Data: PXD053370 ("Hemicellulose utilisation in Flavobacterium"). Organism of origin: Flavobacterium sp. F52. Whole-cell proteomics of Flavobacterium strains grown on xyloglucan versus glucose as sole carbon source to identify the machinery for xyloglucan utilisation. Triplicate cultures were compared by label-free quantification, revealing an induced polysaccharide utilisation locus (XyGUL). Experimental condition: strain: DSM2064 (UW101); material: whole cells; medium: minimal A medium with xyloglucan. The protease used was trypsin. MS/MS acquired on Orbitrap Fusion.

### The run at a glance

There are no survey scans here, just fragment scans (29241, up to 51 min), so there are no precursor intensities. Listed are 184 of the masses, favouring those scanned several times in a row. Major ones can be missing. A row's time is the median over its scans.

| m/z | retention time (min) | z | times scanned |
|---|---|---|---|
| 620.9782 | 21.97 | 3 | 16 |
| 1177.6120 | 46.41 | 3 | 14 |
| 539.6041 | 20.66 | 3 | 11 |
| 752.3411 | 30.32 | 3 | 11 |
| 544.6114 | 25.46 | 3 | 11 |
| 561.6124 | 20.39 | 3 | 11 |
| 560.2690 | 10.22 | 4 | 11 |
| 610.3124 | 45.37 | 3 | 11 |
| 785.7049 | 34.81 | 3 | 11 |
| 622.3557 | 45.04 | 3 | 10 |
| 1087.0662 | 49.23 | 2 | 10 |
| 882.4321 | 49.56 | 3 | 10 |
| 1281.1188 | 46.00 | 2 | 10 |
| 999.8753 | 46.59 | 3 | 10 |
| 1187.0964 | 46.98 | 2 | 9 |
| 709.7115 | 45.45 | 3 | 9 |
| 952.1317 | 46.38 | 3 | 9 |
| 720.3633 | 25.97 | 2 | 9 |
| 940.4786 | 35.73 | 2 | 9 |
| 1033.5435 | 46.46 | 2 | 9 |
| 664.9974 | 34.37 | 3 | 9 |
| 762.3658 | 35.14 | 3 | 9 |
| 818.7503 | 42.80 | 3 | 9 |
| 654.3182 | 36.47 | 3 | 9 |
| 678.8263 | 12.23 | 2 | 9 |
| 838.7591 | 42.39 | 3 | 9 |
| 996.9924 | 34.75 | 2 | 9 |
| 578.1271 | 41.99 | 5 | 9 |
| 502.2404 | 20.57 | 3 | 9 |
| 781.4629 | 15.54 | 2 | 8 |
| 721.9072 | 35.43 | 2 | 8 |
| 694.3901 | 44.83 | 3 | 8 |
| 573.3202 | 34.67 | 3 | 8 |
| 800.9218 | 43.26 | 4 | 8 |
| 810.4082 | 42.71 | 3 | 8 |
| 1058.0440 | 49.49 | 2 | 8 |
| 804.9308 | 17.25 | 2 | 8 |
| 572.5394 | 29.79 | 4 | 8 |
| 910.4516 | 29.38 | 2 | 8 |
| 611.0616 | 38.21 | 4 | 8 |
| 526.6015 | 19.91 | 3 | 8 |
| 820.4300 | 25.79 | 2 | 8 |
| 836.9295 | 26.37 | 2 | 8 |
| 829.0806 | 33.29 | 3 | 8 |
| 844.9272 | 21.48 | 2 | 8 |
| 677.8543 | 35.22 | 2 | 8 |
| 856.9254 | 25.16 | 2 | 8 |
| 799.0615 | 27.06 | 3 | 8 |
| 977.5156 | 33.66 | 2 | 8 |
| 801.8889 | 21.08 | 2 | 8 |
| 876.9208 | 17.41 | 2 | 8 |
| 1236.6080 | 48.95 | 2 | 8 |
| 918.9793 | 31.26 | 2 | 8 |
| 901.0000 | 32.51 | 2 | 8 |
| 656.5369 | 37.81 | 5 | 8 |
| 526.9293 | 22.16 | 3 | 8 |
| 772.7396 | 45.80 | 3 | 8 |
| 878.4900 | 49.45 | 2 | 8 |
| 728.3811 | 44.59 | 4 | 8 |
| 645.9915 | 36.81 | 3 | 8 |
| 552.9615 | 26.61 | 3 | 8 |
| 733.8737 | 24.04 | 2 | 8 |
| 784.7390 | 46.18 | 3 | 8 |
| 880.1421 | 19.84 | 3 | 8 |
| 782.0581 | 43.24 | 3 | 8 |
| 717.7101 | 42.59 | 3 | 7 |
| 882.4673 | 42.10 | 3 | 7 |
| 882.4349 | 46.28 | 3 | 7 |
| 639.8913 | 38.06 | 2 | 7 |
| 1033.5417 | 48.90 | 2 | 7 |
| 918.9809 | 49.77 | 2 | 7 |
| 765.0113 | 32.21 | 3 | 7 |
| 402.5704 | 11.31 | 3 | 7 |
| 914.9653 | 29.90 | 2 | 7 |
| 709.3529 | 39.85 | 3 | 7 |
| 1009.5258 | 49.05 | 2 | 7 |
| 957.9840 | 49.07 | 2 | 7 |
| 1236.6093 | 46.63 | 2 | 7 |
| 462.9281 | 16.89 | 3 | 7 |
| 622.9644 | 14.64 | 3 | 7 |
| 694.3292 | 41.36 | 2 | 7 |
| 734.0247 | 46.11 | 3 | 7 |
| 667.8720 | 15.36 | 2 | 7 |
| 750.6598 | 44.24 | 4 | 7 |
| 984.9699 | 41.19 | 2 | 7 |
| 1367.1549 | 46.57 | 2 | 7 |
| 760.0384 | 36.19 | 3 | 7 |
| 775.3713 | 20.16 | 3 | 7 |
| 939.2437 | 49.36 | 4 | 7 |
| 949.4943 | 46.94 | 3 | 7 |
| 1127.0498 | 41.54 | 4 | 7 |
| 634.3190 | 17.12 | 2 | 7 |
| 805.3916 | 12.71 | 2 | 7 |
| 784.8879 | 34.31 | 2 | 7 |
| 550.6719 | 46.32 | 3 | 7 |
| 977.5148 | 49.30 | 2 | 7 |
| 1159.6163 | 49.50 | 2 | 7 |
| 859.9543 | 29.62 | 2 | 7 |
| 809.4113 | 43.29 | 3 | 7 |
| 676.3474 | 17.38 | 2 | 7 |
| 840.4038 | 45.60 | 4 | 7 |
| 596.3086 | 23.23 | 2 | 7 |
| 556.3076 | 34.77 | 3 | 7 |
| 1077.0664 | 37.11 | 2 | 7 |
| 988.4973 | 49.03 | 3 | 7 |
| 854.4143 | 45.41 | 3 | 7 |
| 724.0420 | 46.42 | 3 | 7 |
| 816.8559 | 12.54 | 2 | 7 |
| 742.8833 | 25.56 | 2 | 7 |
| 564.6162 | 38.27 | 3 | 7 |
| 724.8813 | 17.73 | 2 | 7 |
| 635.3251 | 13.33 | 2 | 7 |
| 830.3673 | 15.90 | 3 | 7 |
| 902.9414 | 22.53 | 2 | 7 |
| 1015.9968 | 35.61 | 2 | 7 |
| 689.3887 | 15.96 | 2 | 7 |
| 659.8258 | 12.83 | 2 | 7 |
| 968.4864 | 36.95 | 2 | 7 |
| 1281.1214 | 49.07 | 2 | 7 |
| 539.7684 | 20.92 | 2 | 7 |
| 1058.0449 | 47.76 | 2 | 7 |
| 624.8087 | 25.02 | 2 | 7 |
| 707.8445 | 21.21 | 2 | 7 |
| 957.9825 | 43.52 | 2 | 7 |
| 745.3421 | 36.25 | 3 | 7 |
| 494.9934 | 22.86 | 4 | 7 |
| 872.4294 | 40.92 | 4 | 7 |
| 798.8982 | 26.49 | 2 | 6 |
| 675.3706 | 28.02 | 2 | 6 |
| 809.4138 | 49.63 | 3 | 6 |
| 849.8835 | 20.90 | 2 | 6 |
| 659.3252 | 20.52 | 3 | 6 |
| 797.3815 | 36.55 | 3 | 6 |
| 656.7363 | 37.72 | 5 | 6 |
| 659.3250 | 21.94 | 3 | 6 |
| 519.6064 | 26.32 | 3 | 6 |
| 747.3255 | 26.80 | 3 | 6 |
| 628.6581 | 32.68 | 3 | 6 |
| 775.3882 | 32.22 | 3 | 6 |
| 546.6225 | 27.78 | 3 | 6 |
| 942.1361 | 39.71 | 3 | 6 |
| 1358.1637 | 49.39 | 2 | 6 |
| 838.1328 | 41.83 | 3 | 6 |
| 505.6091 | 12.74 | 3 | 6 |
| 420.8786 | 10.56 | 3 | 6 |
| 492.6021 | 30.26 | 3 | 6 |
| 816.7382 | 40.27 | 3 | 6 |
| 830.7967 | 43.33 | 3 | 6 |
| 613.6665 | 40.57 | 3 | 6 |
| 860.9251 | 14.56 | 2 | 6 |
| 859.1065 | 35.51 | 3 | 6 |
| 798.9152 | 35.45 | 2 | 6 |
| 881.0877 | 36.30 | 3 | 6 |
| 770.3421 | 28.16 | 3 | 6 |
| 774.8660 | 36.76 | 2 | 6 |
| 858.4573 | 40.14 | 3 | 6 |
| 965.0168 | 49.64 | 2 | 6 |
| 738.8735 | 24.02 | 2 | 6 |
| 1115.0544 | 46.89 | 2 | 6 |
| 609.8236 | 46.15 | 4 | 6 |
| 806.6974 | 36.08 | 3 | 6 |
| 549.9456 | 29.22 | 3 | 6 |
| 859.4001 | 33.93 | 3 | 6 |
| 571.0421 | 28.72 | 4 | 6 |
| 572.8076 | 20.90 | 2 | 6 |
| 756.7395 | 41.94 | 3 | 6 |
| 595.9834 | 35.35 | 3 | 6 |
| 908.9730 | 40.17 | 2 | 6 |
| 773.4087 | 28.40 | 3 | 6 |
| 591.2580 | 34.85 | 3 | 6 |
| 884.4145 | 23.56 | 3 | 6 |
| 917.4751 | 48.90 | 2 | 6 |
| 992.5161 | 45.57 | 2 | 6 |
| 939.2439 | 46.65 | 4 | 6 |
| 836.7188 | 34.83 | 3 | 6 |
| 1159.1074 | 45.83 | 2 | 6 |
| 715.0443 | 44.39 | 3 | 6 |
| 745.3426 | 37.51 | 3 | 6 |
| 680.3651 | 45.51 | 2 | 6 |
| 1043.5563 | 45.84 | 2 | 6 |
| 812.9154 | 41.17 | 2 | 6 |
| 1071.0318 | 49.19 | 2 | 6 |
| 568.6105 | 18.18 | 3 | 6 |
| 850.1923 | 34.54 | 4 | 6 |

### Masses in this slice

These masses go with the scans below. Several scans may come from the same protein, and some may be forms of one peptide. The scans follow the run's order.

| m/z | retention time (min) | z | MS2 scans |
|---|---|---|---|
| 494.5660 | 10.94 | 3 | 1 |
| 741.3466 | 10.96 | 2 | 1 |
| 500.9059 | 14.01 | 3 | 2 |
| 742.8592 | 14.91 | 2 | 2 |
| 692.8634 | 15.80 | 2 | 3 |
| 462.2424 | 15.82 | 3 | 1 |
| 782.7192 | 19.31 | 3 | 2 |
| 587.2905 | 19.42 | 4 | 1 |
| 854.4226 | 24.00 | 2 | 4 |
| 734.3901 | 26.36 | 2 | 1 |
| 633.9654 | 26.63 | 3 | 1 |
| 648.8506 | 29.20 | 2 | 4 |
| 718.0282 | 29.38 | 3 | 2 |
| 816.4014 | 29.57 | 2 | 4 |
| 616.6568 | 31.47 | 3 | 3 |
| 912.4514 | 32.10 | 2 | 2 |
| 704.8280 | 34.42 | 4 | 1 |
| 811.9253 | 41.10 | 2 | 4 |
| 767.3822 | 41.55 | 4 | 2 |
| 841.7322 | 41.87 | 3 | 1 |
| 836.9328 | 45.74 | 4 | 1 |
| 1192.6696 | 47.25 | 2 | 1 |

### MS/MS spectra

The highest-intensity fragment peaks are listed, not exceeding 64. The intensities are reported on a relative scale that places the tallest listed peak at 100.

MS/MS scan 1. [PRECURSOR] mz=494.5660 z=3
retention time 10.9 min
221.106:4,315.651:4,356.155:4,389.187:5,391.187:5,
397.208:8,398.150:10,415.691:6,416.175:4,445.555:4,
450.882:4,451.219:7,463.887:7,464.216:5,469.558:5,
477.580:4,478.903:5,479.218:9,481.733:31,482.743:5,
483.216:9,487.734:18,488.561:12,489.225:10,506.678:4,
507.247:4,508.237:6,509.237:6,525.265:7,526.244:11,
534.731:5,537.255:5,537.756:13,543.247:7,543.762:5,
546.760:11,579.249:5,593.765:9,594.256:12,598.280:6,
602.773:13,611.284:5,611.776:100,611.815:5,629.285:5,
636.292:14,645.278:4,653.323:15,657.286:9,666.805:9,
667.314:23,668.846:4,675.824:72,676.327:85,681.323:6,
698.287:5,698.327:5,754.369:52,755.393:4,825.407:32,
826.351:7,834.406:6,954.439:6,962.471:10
Fragment ions:
y3 +YSK 397.208
y4 +Q 525.265
y5 +Q 653.323
y6 +T 754.369
y7 +A 825.407
y8 +H 962.471
y8(2+) 481.733
y10(2+) +ME 611.776
y11(2+) +K 675.824
b3 +MKM 391.187
b5 +EH 657.286
b8(2+) +ATQ 479.218
b9(2+) +Q 543.247
y4-H2O 507.247
y4-NH3 508.237
y5-NH3 636.292
y9-H2O(2+) 537.255
y10-H2O(2+) 602.773
y11-NH3(2+) 667.314
b6-NH3(2+) 356.155
b9-NH3(2+) 534.731
a5 629.285
precursor-H2O(3+) 488.561
int. KME 389.187
int. MEH 398.150
int. KMEH 526.244
y11(2+)+i 676.327
Putative peptide: MKMEHATQQYSK
Probability: 0.99
Other candidates: none found

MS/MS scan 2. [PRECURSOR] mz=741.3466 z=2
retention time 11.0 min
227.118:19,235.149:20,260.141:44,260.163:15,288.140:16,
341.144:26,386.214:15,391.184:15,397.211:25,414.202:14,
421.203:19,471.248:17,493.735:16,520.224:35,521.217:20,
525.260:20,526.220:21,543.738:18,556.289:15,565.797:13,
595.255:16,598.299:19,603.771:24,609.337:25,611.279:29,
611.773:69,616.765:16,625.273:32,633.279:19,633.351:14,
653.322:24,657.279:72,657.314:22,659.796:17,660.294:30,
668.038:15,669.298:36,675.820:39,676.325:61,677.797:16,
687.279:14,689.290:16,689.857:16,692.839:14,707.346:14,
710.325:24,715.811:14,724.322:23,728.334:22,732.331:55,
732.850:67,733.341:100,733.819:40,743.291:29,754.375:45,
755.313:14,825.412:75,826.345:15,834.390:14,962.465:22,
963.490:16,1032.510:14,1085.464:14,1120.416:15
Same neutral mass as scan 1, at another charge and at about the same time. Shared peaks include that scan's y3, y4, y5, y6, y7, y8, y10(2+) and y11(2+).
Fragment ions:
y3 +YSK 397.211
y4 +Q 525.260
y5 +Q 653.322
y6 +T 754.375
y7 +A 825.412
y8 +H 962.465
y10(2+) +ME 611.773
y11(2+) +K 675.820
b2 +MK 260.141
b3 +M 391.184
b4 +E 520.224
b5 +H 657.279
b6 +A 728.334
b6-H2O 710.325
precursor-H2O(2+) 732.331
y11(2+)+i 676.325
Putative peptide: MKMEHATQQYSK
Probability: 0.99
Other candidates: none found

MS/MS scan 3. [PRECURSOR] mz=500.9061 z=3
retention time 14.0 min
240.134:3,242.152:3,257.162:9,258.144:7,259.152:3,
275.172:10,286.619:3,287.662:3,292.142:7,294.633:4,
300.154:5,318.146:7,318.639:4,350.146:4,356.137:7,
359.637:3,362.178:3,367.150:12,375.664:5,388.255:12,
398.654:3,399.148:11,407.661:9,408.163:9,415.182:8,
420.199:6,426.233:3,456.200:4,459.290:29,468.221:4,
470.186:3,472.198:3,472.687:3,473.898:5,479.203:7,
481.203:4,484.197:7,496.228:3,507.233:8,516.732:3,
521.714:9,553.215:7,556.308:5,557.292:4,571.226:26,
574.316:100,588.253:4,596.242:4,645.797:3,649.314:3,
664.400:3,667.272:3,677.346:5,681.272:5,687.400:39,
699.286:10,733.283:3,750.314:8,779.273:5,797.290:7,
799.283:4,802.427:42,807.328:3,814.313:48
Fragment ions:
y2 +QK 275.172
y3 +I 388.255
y4 +A 459.290
y5 +D 574.316
y5(2+) 287.662
y6 +L 687.400
y7 +D 802.427
y12(2+) 677.346
b3 +M(+15.99)AH 356.137
b4 +Q 484.197
b5 +S 571.226
b6 +Q 699.286
b6(2+) 350.146
b7 +D 814.313
b7(2+) 407.661
b9(2+) +LD 521.714
y2-H2O 257.162
y2-NH3 258.144
y5-H2O 556.308
y5-NH3 557.292
b3-CH4SO 292.142
b4-CH4SO 420.199
b5-CH4SO 507.233
b5-H2O 553.215
b6-H2O 681.272
b7-CH4SO 750.314
b7-NH3 797.290
b7-H2O(2+) 398.654
b7-NH3(2+) 399.148
a4 456.200
int. LDA 300.154
int. DLDA 415.182
b7(2+)+i 408.163
Putative peptide: M(+15.99)AHQSQDLDAIQK
Probability: 0.99
Other candidates: none found

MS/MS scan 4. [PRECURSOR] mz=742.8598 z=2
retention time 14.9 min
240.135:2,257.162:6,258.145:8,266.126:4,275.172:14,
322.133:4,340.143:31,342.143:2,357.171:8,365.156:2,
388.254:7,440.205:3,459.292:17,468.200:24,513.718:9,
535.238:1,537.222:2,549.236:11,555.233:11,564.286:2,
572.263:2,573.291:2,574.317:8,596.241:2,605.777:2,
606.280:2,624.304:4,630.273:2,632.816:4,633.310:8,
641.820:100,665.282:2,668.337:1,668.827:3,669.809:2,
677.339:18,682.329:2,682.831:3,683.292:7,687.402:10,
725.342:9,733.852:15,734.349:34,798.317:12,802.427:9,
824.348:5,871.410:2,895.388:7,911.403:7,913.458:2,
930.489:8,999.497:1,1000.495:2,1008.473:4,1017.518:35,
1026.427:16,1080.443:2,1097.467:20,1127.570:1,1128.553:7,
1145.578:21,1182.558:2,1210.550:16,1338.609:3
Compared with scan 3, this peptide measures about 15.99 Da lighter. Recurring here: that scan's y2, y3, y4, y5, y6, y7 and y12(2+). Shifted by that mass: scan 3's b3 to 340.143, b4 to 468.200, b5 to 555.233, b6 to 683.292, b7 to 798.317.
Fragment ions:
y2 +QK 275.172
y3 +I 388.254
y4 +A 459.292
y5 +D 574.317
y6 +L 687.402
y7 +D 802.427
y8 +Q 930.489
y9 +S 1017.518
y10 +Q 1145.578
y10(2+) 573.291
y11(2+) +H 641.820
y12(2+) +A 677.339
b3 +MAH 340.143
b4 +Q 468.200
b5 +S 555.233
b6 +Q 683.292
b7 +D 798.317
b8 +L 911.403
b9 +D 1026.427
b9(2+) 513.718
b10 +A 1097.467
b10(2+) 549.236
b11 +I 1210.550
b11(2+) 605.777
b12 +Q 1338.609
b12(2+) 669.809
y2-H2O 257.162
y2-NH3 258.145
y8-NH3 913.458
y9-NH3 1000.495
y10-H2O 1127.570
y10-NH3 1128.553
y10-H2O(2+) 564.286
y11-H2O(2+) 632.816
y11-NH3(2+) 633.310
y12-H2O(2+) 668.337
y12-NH3(2+) 668.827
b3-H2O 322.133
b5-H2O 537.222
b6-H2O 665.282
b10-NH3 1080.443
a4 440.205
a11 1182.558
precursor-H2O(2+) 733.852
precursor-NH3(2+) 734.349
int. HQ 266.126
b11(2+)+i 606.280
Putative peptide: MAHQSQDLDAIQK
Probability: 0.99
Other candidates: none found

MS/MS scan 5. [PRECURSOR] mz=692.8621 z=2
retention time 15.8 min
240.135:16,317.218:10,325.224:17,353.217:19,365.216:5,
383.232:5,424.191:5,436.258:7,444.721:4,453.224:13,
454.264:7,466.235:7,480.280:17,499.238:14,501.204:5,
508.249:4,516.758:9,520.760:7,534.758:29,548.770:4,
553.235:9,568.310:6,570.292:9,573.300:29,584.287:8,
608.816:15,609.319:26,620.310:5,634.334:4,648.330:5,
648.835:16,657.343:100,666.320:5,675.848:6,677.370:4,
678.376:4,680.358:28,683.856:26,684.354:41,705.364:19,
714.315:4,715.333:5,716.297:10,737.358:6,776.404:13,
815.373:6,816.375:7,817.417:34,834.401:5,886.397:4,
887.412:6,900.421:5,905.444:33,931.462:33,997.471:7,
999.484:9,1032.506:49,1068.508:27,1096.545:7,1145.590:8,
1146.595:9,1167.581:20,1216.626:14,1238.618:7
Fragment ions:
y3 +VAK 317.218
y4 +Y 480.280
y5 +E 609.319
y6 +A 680.358
y7 +H 817.417
y8 +N 931.462
y8(2+) 466.235
y9 +T 1032.506
y9(2+) 516.758
y10 +L 1145.590
y10(2+) 573.300
y11 +A 1216.626
y11(2+) 608.816
y12(2+) +P 657.343
b3 +APA 240.135
b4 +L 353.217
b5 +T 454.264
b6 +N 568.310
b7 +H 705.364
b8 +A 776.404
b9 +E 905.444
b9(2+) 453.224
b10 +Y 1068.508
b10(2+) 534.758
b11 +V 1167.581
b11(2+) 584.287
b12 +A 1238.618
y9-NH3(2+) 508.249
y12-NH3(2+) 648.835
b5-H2O 436.258
a4 325.224
a7 677.370
precursor-H2O(2+) 683.856
precursor-NH3(2+) 684.354
int. TNHA 424.191
int. HAEY 501.204
y10+i 1146.595
Putative peptide: APALTNHAEYVAK
Probability: 0.99
Other candidates: none found

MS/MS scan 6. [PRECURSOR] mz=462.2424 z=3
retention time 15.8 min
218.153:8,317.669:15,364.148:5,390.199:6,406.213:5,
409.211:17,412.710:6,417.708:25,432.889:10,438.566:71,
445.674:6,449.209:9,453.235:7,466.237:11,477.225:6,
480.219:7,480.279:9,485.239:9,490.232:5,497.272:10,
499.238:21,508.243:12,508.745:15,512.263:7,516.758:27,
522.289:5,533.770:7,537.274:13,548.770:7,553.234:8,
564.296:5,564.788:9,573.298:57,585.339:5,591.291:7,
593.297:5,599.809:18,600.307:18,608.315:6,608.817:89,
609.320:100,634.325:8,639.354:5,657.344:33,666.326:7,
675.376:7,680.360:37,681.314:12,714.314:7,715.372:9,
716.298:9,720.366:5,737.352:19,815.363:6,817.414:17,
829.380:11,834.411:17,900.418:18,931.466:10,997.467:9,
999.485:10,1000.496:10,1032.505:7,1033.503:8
The same neutral mass as scan 5, in a different charge state and at about the same time. The peaks in common include that scan's y7, y8, y8(2+), y9, y9(2+), y10(2+), y11(2+) and y12(2+).
Fragment ions:
y2 +AK 218.153
y4 +YV 480.279
y5 +E 609.320
y6 +A 680.360
y7 +H 817.414
y7(2+) 409.211
y8 +N 931.466
y8(2+) 466.237
y9 +T 1032.505
y9(2+) 516.758
y10(2+) +L 573.298
y11(2+) +A 608.817
y11(3+) 406.213
y12(2+) +P 657.344
y12(3+) 438.566
b9(2+) 453.235
y9-NH3(2+) 508.243
y10-H2O(2+) 564.296
y10-NH3(2+) 564.788
y11-H2O(2+) 599.809
y11-NH3(2+) 600.307
int. AEY 364.148
int. PALTN 497.272
int. PALTNH 634.325
y9-NH3(2+)+i 508.745
y9+i 1033.503
Putative peptide: APALTNHAEYVAK
Probability: 0.99
Other candidates: none found

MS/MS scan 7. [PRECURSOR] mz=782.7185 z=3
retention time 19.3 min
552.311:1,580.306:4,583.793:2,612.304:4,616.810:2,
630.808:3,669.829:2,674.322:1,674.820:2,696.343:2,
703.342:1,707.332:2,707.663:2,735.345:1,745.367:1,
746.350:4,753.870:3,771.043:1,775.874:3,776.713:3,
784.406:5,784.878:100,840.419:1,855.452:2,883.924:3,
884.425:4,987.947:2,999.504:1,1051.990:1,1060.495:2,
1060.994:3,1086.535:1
Fragment ions:
y8 855.452
y10 +GS 999.504
y11 +S 1086.535
y12(2+) +H 612.304
y14(2+) +PW 753.870
y16(2+) +PY 883.924
y19(2+) +TDH 1060.495
y19(3+) 707.332
b5 580.306
b7 +PY 840.419
b10(2+) +PWH 630.808
b11(2+) +S 674.322
b13(2+) +GS 746.350
b18(2+) 987.947
b19(2+) +K 1051.990
a5 552.311
precursor-H2O(3+) 776.713
b11(2+)+i 674.820
y19(3+)+i 707.663
y16(2+)+i 884.425
y19(2+)+i 1060.994
Putative peptide: IITDHPYPWHSGSPEAGEKPK
Probability: 0.90
Other candidates: none found

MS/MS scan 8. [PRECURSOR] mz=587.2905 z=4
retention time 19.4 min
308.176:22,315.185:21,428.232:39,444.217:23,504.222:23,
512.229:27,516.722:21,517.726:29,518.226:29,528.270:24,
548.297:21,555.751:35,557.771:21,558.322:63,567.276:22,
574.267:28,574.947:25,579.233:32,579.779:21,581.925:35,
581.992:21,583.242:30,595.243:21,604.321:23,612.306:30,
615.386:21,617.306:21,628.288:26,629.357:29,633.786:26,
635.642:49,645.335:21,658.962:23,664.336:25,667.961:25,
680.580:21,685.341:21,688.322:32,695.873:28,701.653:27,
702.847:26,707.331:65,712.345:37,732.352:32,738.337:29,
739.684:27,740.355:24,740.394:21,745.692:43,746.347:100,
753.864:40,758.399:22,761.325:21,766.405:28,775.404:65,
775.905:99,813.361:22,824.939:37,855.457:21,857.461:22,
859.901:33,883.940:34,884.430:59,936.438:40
Same neutral mass as scan 7, at another charge and at about the same time. The peaks in common include scan 7's b13(2+), y8, y12(2+), y14(2+), y16(2+) and y19(3+).
Fragment ions:
y5 558.322
y6 +A 629.357
y6(2+) 315.185
y7 +E 758.399
y8 +P 855.457
y8(2+) 428.232
y12(2+) 612.306
y14(2+) +PW 753.864
y16(2+) +PY 883.940
y19(3+) +TDH 707.331
b12(2+) 702.847
b13(2+) +S 746.347
b18(3+) 658.962
y7-H2O 740.394
Putative peptide: IITDHPYPWHSGSPEAGEKPK
Probability: 0.99
Other candidates: none found

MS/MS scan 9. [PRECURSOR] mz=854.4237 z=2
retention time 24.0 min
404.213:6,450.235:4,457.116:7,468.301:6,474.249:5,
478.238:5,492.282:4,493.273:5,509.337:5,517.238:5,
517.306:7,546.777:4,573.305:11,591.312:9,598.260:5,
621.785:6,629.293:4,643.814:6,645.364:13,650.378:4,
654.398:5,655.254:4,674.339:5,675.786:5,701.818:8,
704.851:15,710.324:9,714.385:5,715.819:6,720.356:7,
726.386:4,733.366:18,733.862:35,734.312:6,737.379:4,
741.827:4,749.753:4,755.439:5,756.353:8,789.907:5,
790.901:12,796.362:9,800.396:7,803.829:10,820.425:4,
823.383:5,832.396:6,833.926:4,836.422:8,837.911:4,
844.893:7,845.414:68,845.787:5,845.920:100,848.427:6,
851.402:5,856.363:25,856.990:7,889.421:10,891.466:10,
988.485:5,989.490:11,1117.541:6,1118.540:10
Fragment ions:
y4 404.213
y5 +I 517.306
y6 +Q 645.364
y8 +ED 889.421
y9 +V 988.485
y10 +E 1117.541
y12(2+) +KY 704.851
y13(2+) +G 733.366
y14(2+) +L 789.907
b5 591.312
b6 +E 720.356
b12(2+) 710.324
b5-H2O 573.305
b11-H2O(2+) 643.814
b12-NH3(2+) 701.818
precursor-H2O(2+) 845.414
precursor-NH3(2+) 845.920
Putative peptide: ELGKYEVEDQIDAAK
Probability: 0.99
Other candidates: none found

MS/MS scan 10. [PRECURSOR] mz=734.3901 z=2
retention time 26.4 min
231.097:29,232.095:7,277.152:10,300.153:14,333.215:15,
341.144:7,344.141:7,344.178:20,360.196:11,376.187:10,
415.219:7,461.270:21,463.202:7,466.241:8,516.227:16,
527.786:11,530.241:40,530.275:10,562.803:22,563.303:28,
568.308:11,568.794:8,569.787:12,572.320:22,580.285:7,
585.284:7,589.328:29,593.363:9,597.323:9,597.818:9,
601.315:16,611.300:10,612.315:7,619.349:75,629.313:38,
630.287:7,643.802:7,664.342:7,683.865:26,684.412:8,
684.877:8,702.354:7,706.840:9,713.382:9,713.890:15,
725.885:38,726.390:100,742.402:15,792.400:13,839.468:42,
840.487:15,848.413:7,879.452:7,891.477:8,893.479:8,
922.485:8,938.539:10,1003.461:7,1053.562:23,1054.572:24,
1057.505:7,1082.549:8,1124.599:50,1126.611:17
Fragment ions:
y3 +VSK 333.215
y4 +Q 461.270
y5 +Q 589.328
y6 +H 726.390
y7 +I 839.468
y8 +V 938.539
y9 +D 1053.562
y10 +A 1124.599
y10(2+) 562.803
y11(2+) +I 619.349
y12(2+) +E 683.865
b2 +TE 231.097
b3 +I 344.178
b4 +A 415.219
b5 +D 530.241
b6 +V 629.313
b7 +I 742.402
b8 +H 879.452
b6-H2O 611.300
a6 601.315
precursor-NH3(2+) 725.885
int. IAD 300.153
y10(2+)+i 563.303
y9+i 1054.572
Putative peptide: TEIADVIHQQVSK
Probability: 0.99
Other candidates: none found

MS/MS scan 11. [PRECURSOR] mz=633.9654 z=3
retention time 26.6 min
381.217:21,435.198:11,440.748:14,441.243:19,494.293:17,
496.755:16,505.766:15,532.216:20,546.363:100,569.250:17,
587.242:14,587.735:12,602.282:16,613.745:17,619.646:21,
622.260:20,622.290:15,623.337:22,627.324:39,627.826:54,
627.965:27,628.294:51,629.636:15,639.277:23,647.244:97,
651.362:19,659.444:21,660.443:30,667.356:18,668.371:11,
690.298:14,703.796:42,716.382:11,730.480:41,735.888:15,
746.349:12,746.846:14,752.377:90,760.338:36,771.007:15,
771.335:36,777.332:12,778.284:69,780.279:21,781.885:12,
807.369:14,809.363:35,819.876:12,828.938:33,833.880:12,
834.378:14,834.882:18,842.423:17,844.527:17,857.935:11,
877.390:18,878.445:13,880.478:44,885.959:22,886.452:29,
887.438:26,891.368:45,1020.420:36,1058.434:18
Fragment ions: none
Putative peptide: no reliable match

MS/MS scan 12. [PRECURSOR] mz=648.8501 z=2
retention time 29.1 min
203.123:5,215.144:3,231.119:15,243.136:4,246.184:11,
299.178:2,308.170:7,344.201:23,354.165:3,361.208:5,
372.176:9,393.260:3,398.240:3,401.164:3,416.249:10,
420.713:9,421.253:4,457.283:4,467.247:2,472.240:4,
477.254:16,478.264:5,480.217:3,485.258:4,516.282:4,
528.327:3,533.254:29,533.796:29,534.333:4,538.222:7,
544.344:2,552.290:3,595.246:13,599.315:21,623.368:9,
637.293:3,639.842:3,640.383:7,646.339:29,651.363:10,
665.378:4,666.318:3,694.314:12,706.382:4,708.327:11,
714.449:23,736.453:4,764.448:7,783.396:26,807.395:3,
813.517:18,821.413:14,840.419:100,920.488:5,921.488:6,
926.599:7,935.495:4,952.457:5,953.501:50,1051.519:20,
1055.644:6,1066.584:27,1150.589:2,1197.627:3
Fragment ions:
y2 +VK 246.184
y3 +D 361.208
y5 +GD 533.254
y6 +L 646.339
y7 +H 783.396
y8 +G 840.419
y8(2+) 420.713
y9 +I 953.501
y9(2+) 477.254
y10 +L 1066.584
y10(2+) 533.796
y11 +M 1197.627
y11(2+) 599.315
b3 +VML 344.201
b4 +I 457.283
b6 +GH 651.363
b7 +L 764.448
b10 +GDD 1051.519
b11 +V 1150.589
y9-H2O 935.495
a2 203.123
a6 623.368
a7 736.453
precursor-H2O(2+) 639.842
int. IGH 308.170
int. LGDD 401.164
int. LIGH 421.253
Putative peptide: VMLIGHLGDDVK
Probability: 0.99
Other candidates: none found

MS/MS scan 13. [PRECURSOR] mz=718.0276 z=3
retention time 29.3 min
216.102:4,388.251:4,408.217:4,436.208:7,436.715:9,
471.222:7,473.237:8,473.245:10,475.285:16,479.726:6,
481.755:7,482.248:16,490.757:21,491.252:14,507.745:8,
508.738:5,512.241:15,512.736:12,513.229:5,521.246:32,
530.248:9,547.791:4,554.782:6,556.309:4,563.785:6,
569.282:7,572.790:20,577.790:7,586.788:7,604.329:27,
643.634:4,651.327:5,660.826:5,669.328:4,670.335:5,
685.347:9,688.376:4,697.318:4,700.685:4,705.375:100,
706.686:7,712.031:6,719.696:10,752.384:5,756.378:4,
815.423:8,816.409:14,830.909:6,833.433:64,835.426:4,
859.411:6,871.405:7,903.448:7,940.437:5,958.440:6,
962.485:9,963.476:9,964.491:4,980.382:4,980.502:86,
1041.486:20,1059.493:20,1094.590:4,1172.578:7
Fragment ions:
y3 +QLK 388.251
y4 +S 475.285
y5 +E 604.329
y6 +T 705.375
y7 +Q 833.433
y8 +F 980.502
y8(2+) 490.757
b5 556.309
b6 +E 685.347
b7 +A 756.378
b8 +D 871.405
b8(2+) 436.208
b9 +S 958.440
b9(2+) 479.726
b10 +T 1059.493
b10(2+) 530.248
b11 +I 1172.578
b11(2+) 586.788
y7-H2O 815.423
y7-NH3 816.409
y7-H2O(2+) 408.217
y8-H2O 962.485
y8-NH3 963.476
y8-H2O(2+) 481.755
y8-NH3(2+) 482.248
y16-H2O(2+) 903.448
b9-H2O 940.437
b9-NH3(2+) 471.222
b10-H2O 1041.486
b10-H2O(2+) 521.246
b11-H2O(2+) 577.790
b12-H2O(2+) 651.327
precursor-H2O(3+) 712.031
Putative peptide: AEKLNEADSTIFQTESQLK
Probability: 0.99
Other candidates: none found

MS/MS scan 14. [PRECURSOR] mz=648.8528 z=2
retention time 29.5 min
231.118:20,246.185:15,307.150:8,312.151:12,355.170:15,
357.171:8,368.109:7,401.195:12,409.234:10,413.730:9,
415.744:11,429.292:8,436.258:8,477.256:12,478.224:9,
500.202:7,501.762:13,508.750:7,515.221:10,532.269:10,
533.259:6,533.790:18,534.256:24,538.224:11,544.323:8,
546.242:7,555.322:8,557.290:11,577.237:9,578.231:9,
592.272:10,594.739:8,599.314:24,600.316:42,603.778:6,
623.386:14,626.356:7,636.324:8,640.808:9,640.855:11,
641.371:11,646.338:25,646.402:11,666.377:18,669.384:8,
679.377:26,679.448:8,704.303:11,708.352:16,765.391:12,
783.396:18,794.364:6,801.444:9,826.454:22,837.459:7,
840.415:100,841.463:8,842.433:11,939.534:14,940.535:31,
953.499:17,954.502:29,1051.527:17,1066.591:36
The same precursor as scan 12 and at about the same time. The peaks in common include scan 12's y6, y7, y8, y9, y9(2+), y10, y10(2+) and y11(2+).
Fragment ions:
y2 +VK 246.185
y5 +GDD 533.259
y6 +L 646.338
y7 +H 783.396
y8 +G 840.415
y9 +I 953.499
y9(2+) 477.256
y10 +L 1066.591
y10(2+) 533.790
y11(2+) +M 599.314
b2 +VM 231.118
b10 1051.527
y7-H2O 765.391
Putative peptide: VMLIGHLGDDVK
Probability: 0.99
Other candidates: none found

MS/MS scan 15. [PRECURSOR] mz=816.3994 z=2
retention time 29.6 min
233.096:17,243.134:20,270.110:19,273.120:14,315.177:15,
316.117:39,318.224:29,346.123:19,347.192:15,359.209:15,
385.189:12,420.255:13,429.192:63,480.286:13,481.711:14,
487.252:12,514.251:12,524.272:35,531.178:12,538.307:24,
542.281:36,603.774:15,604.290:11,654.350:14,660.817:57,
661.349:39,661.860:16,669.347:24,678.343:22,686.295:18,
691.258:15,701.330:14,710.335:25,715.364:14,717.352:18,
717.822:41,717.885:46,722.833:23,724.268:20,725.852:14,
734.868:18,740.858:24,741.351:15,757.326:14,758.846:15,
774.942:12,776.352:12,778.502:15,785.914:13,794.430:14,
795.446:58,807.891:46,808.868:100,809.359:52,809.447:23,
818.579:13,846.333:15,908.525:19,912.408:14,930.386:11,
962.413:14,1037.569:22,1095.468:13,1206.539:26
Fragment ions:
y6 795.446
y7 +I 908.525
y8 +E 1037.569
y12(2+) 734.868
b6 724.268
y11-NH3(2+) 669.347
y12-H2O(2+) 725.852
precursor-NH3(2+) 807.891
Putative peptide: YNTESEIHQLIER
Probability: 0.90
Other candidates: none found

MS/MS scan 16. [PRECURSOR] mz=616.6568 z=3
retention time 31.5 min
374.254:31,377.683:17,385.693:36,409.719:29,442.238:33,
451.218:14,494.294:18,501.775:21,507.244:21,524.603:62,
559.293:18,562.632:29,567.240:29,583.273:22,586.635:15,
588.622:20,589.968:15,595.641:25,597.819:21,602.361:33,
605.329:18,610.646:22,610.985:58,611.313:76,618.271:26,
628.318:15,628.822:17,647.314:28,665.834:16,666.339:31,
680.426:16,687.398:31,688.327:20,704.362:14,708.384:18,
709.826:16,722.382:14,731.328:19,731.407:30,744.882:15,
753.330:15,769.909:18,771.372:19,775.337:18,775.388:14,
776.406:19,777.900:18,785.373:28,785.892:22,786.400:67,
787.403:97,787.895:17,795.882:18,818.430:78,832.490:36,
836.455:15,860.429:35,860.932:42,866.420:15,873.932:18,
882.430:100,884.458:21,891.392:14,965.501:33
Fragment ions:
y3 +AKR 374.254
y5 +EV 602.361
y6 +E 731.407
y7 +S 818.430
y7(2+) 409.719
y8 +F 965.501
y11(2+) +HDL 665.834
y12(2+) +I 722.382
y14(2+) +FE 860.429
b6(2+) 385.693
b7(2+) +L 442.238
b9(2+) +FS 559.293
b11(2+) +EE 688.327
y13-H2O(2+) 777.900
precursor-H2O(3+) 610.646
precursor-NH3(3+) 610.985
precursor-NH3(3+)+i 611.313
y14(2+)+i 860.932
Putative peptide: KFEIHDLFSEEVAKR
Probability: 0.99
Other candidates: none found

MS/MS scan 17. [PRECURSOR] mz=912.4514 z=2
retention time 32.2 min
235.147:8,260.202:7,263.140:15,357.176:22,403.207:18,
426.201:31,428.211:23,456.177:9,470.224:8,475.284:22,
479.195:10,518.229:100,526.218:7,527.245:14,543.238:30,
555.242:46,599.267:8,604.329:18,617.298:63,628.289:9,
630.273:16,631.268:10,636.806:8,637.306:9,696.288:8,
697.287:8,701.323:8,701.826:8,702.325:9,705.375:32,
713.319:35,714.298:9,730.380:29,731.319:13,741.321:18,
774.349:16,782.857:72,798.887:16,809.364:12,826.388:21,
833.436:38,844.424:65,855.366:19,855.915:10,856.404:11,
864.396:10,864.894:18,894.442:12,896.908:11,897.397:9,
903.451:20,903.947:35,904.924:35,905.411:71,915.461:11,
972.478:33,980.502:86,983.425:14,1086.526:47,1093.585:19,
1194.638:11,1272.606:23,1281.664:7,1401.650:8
Against scan 13, this peptide measures about 328.17 Da lighter. The peaks in common include scan 13's y4, y5, y6, y7 and y8. Shifted by that mass: that scan's b6 to 357.176 (b3 here), b7 to 428.211 (b4 here), b8 to 543.238 (b5 here), b9 to 630.273 (b6 here), b10 to 731.319 (b7 here).
Fragment ions:
y4 475.284
y5 +E 604.329
y6 +T 705.375
y7 +Q 833.436
y8 +F 980.502
y9 +I 1093.585
y10 +T 1194.638
y11 +S 1281.664
y14(2+) +EAD 798.887
y15(2+) +N 855.915
b3 +LNE 357.176
b4 +A 428.211
b5 +D 543.238
b6 +S 630.273
b7 +T 731.319
b5-NH3 526.218
b7-H2O 713.319
b7-NH3 714.298
b8-H2O 826.388
precursor-H2O(2+) 903.451
precursor-NH3(2+) 903.947
Putative peptide: LNEADSTIFQTESQLK
Probability: 0.99
Other candidates: none found

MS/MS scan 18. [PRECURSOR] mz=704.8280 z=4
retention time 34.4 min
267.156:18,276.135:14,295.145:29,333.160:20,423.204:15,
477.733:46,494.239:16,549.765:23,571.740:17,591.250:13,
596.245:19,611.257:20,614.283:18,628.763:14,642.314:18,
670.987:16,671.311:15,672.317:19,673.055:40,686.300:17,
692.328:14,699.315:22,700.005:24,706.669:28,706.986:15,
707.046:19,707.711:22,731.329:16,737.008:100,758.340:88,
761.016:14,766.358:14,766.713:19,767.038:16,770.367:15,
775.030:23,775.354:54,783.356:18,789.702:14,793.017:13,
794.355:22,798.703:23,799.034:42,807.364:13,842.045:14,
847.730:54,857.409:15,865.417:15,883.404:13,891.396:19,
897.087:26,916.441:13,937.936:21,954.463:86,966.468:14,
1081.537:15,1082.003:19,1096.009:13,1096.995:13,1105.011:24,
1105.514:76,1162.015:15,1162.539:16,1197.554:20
Fragment ions: none
Putative peptide: not identified

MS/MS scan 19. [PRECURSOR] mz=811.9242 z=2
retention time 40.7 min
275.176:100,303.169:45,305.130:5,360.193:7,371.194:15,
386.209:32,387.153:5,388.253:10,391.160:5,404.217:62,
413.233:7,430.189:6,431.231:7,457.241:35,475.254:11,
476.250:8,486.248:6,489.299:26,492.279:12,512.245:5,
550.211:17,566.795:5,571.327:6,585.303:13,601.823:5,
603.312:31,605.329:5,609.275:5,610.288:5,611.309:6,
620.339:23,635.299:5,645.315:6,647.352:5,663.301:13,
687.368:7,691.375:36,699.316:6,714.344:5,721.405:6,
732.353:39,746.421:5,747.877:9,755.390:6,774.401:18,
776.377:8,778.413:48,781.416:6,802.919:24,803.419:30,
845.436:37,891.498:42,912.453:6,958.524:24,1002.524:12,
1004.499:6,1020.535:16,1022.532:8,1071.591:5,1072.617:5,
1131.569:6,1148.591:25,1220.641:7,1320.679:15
Fragment ions:
y3 +LQK 388.253
y4 +T 489.299
y5 +M 620.339
y6 +A 691.375
y7 +S 778.413
y8 +L 891.498
y9 +E 1020.535
y10 +Q 1148.591
y13(2+) +YTP 755.390
b4 475.254
b5 +Q 603.312
b6 +E 732.353
b7 +L 845.436
y9-H2O 1002.524
y10-NH3 1131.569
b3-H2O 360.193
b4-H2O 457.241
b5-H2O 585.303
b6-H2O 714.344
precursor-H2O(2+) 802.919
precursor-NH3(2+) 803.419
int. QEL 371.194
int. SAMT 391.160
Putative peptide: LYTPQELSAMTLQK
Probability: 0.95
Other candidates: none found

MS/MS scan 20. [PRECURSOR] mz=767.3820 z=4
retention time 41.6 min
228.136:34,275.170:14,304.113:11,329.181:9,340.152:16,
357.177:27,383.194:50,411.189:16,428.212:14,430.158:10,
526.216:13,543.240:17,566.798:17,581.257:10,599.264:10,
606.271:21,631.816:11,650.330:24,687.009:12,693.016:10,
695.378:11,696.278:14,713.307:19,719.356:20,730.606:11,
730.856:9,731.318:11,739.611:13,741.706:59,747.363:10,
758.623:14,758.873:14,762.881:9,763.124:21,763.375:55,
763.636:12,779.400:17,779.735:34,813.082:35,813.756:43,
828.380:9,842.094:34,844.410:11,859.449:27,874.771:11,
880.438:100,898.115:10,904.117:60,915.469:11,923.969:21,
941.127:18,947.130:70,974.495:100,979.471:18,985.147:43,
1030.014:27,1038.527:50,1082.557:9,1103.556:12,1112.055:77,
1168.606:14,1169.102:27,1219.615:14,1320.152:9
Relative to scan 17, the neutral mass is about 1242.61 Da heavier. Shared peaks include scan 17's b3, b4, b5 and b7.
Fragment ions:
y2 +QK 275.170
y5 +TDD 606.271
y6 +L 719.356
y10(2+) 566.798
y15(2+) 859.449
y16(2+) +E 923.969
y17(2+) +T 974.495
y18(2+) +Q 1038.527
y19(2+) +F 1112.055
y19(3+) 741.706
y20(2+) +I 1168.606
y20(3+) 779.400
y21(3+) +T 813.082
y22(3+) +S 842.094
y23(2+) +D 1320.152
y23(3+) 880.438
y24(3+) +A 904.117
y25(3+) +E 947.130
y26(3+) +N 985.147
b2 +LN 228.136
b3 +E 357.177
b4 +A 428.212
b5 +D 543.240
b7 +ST 731.318
b8 +I 844.410
y16-NH3(2+) 915.469
y18-NH3(2+) 1030.014
y19-NH3(2+) 1103.556
b3-NH3 340.152
b4-NH3 411.189
b5-NH3 526.216
b7-H2O 713.307
a3 329.181
precursor-H2O(4+) 762.881
precursor-NH3(4+) 763.124
int. DST 304.113
int. NEAD 430.158
precursor-NH3(4+)+i 763.375
y20(3+)+i 779.735
y20(2+)+i 1169.102
Putative peptide: LNEADSTIFQTESQLKELGDKLTDDQK
Probability: 0.99
Other candidates: none found

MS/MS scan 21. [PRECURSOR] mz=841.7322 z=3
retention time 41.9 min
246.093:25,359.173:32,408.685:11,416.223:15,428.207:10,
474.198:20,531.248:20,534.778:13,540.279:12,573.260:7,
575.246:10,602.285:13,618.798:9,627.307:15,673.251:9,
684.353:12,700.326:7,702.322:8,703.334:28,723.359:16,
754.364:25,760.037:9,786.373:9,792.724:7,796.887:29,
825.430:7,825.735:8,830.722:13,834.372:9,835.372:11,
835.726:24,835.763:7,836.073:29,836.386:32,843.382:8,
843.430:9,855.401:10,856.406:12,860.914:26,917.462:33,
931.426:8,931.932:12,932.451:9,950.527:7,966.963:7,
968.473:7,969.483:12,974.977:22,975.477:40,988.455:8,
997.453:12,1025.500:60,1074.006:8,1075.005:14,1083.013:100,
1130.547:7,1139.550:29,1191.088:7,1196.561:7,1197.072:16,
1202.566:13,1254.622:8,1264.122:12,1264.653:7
Fragment ions:
y4 540.279
y12(2+) 723.359
y13(2+) +F 796.887
y14(2+) +Q 860.914
y15(2+) +L 917.462
y16(2+) +D 974.977
y17(2+) +T 1025.500
y18(2+) +D 1083.013
y19(2+) +I 1139.550
y19(3+) 760.037
y20(2+) +N 1196.561
b2 +MN 246.093
b3 +I 359.173
b4 +D 474.198
b5 +T 575.246
b8 +DLQ 931.426
b18(2+) 1074.006
y19-H2O(2+) 1130.547
b6-NH3 673.251
precursor-H2O(3+) 835.726
precursor-NH3(3+) 836.073
y16(2+)+i 975.477
y20(2+)+i 1197.072
Putative peptide: MNIDTDLQFAYTEGIRDYMVK
Probability: 0.99
Other candidates: none found
Likely co-fragmented peptide: VIHDNFEIVEGLMTTVHATTSTQMTADGPSR, charge 4, m/z 840.40; its peaks: y4 416.223, y5 531.248, y6 602.285, y7 703.334, y8 834.372, b7 855.401

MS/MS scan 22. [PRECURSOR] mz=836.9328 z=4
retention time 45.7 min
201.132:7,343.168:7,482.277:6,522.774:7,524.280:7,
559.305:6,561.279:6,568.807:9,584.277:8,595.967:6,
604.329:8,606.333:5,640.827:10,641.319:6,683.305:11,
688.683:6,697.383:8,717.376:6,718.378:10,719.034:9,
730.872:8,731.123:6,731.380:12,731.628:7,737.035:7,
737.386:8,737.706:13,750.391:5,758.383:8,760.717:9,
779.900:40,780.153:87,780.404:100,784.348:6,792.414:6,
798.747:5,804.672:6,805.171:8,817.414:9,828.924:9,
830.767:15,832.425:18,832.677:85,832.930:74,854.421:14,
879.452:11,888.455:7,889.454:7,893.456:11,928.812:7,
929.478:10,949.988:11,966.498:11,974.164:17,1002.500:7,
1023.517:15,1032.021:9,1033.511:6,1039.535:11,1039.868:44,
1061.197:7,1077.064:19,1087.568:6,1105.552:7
Fragment ions:
y14(3+) 595.967
y15(2+) +L 949.988
y17(3+) +FY 737.035
y18(3+) +A 760.717
y22(3+) 879.452
y24(3+) +HF 974.164
y26(3+) +PV 1039.535
y26(4+) 779.900
y27(4+) +V 804.672
b11(2+) 568.807
b17(2+) 966.498
b10-H2O(2+) 524.280
precursor-H2O(4+) 832.425
precursor-NH3(4+) 832.677
y26(4+)+i 780.153
y26(4+)+2i 780.404
precursor-NH3(4+)+i 832.930
Putative peptide: EVPVHFVGSIAFYLKDELQETFDKYELK
Probability: 0.90
Other candidates: none found

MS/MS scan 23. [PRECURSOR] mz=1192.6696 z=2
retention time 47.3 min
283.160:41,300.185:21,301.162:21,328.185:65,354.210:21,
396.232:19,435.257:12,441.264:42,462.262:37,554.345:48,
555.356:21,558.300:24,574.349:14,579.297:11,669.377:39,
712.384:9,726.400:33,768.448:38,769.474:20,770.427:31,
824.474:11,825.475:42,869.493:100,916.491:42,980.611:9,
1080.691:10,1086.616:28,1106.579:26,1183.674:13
Fragment ions:
y6 574.349
b3 +DVL 328.185
b4 +L 441.264
b5 +L 554.345
b6 +D 669.377
b7 +V 768.448
b8 +T 869.493
a3 300.185
precursor-H2O(2+) 1183.674
Putative peptide: DVLLLDVTPLSLGIETMGGVLTK
Probability: 0.90
Other candidates: none found

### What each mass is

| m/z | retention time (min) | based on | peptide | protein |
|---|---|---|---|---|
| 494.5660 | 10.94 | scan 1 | MKMEHATQQYSK | - |
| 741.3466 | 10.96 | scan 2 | MKMEHATQQYSK | - |
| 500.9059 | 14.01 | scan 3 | M(+15.99)AHQSQDLDAIQK | dnaK |
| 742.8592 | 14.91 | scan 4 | MAHQSQDLDAIQK | dnaK |
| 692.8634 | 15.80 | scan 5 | APALTNHAEYVAK | - |
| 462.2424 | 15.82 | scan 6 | APALTNHAEYVAK | - |
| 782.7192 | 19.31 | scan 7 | IITDHPYPWHSGSPEAGEKPK | - |
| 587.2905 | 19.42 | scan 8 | IITDHPYPWHSGSPEAGEKPK | - |
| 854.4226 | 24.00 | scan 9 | ELGKYEVEDQIDAAK | Peptidase S9B dipeptidylpeptidase IV subunit (A0A444W2Z9) |
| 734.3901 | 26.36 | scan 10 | TEIADVIHQQVSK | - |
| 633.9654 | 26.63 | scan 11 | unknown | - |
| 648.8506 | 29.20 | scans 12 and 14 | VMLIGHLGDDVK | Single-stranded DNA-binding protein (A0AAC9GHF3) |
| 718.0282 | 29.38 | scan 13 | AEKLNEADSTIFQTESQLK | dnaK |
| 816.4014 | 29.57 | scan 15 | YNTESEIHQLIER | - |
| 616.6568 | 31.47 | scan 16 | KFEIHDLFSEEVAKR | - |
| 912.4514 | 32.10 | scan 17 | LNEADSTIFQTESQLK | dnaK |
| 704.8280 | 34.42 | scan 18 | unknown | - |
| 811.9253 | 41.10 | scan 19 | LYTPQELSAMTLQK | a variant or close relative of dnaK |
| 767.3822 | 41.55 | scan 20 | LNEADSTIFQTESQLKELGDKLTDDQK | a variant or close relative of dnaK |
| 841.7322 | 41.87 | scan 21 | MNIDTDLQFAYTEGIRDYMVK | - |
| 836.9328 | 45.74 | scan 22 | EVPVHFVGSIAFYLKDELQETFDKYELK | - |
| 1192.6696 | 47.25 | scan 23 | DVLLLDVTPLSLGIETMGGVLTK | dnaK |

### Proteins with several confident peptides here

- Scans 3, 4, 13, 17, 19, 20 and 23: 6 peptides of Chaperone protein DnaK (dnaK, A0A444VTZ9, Flavobacterium anhuiense) or of its close relatives.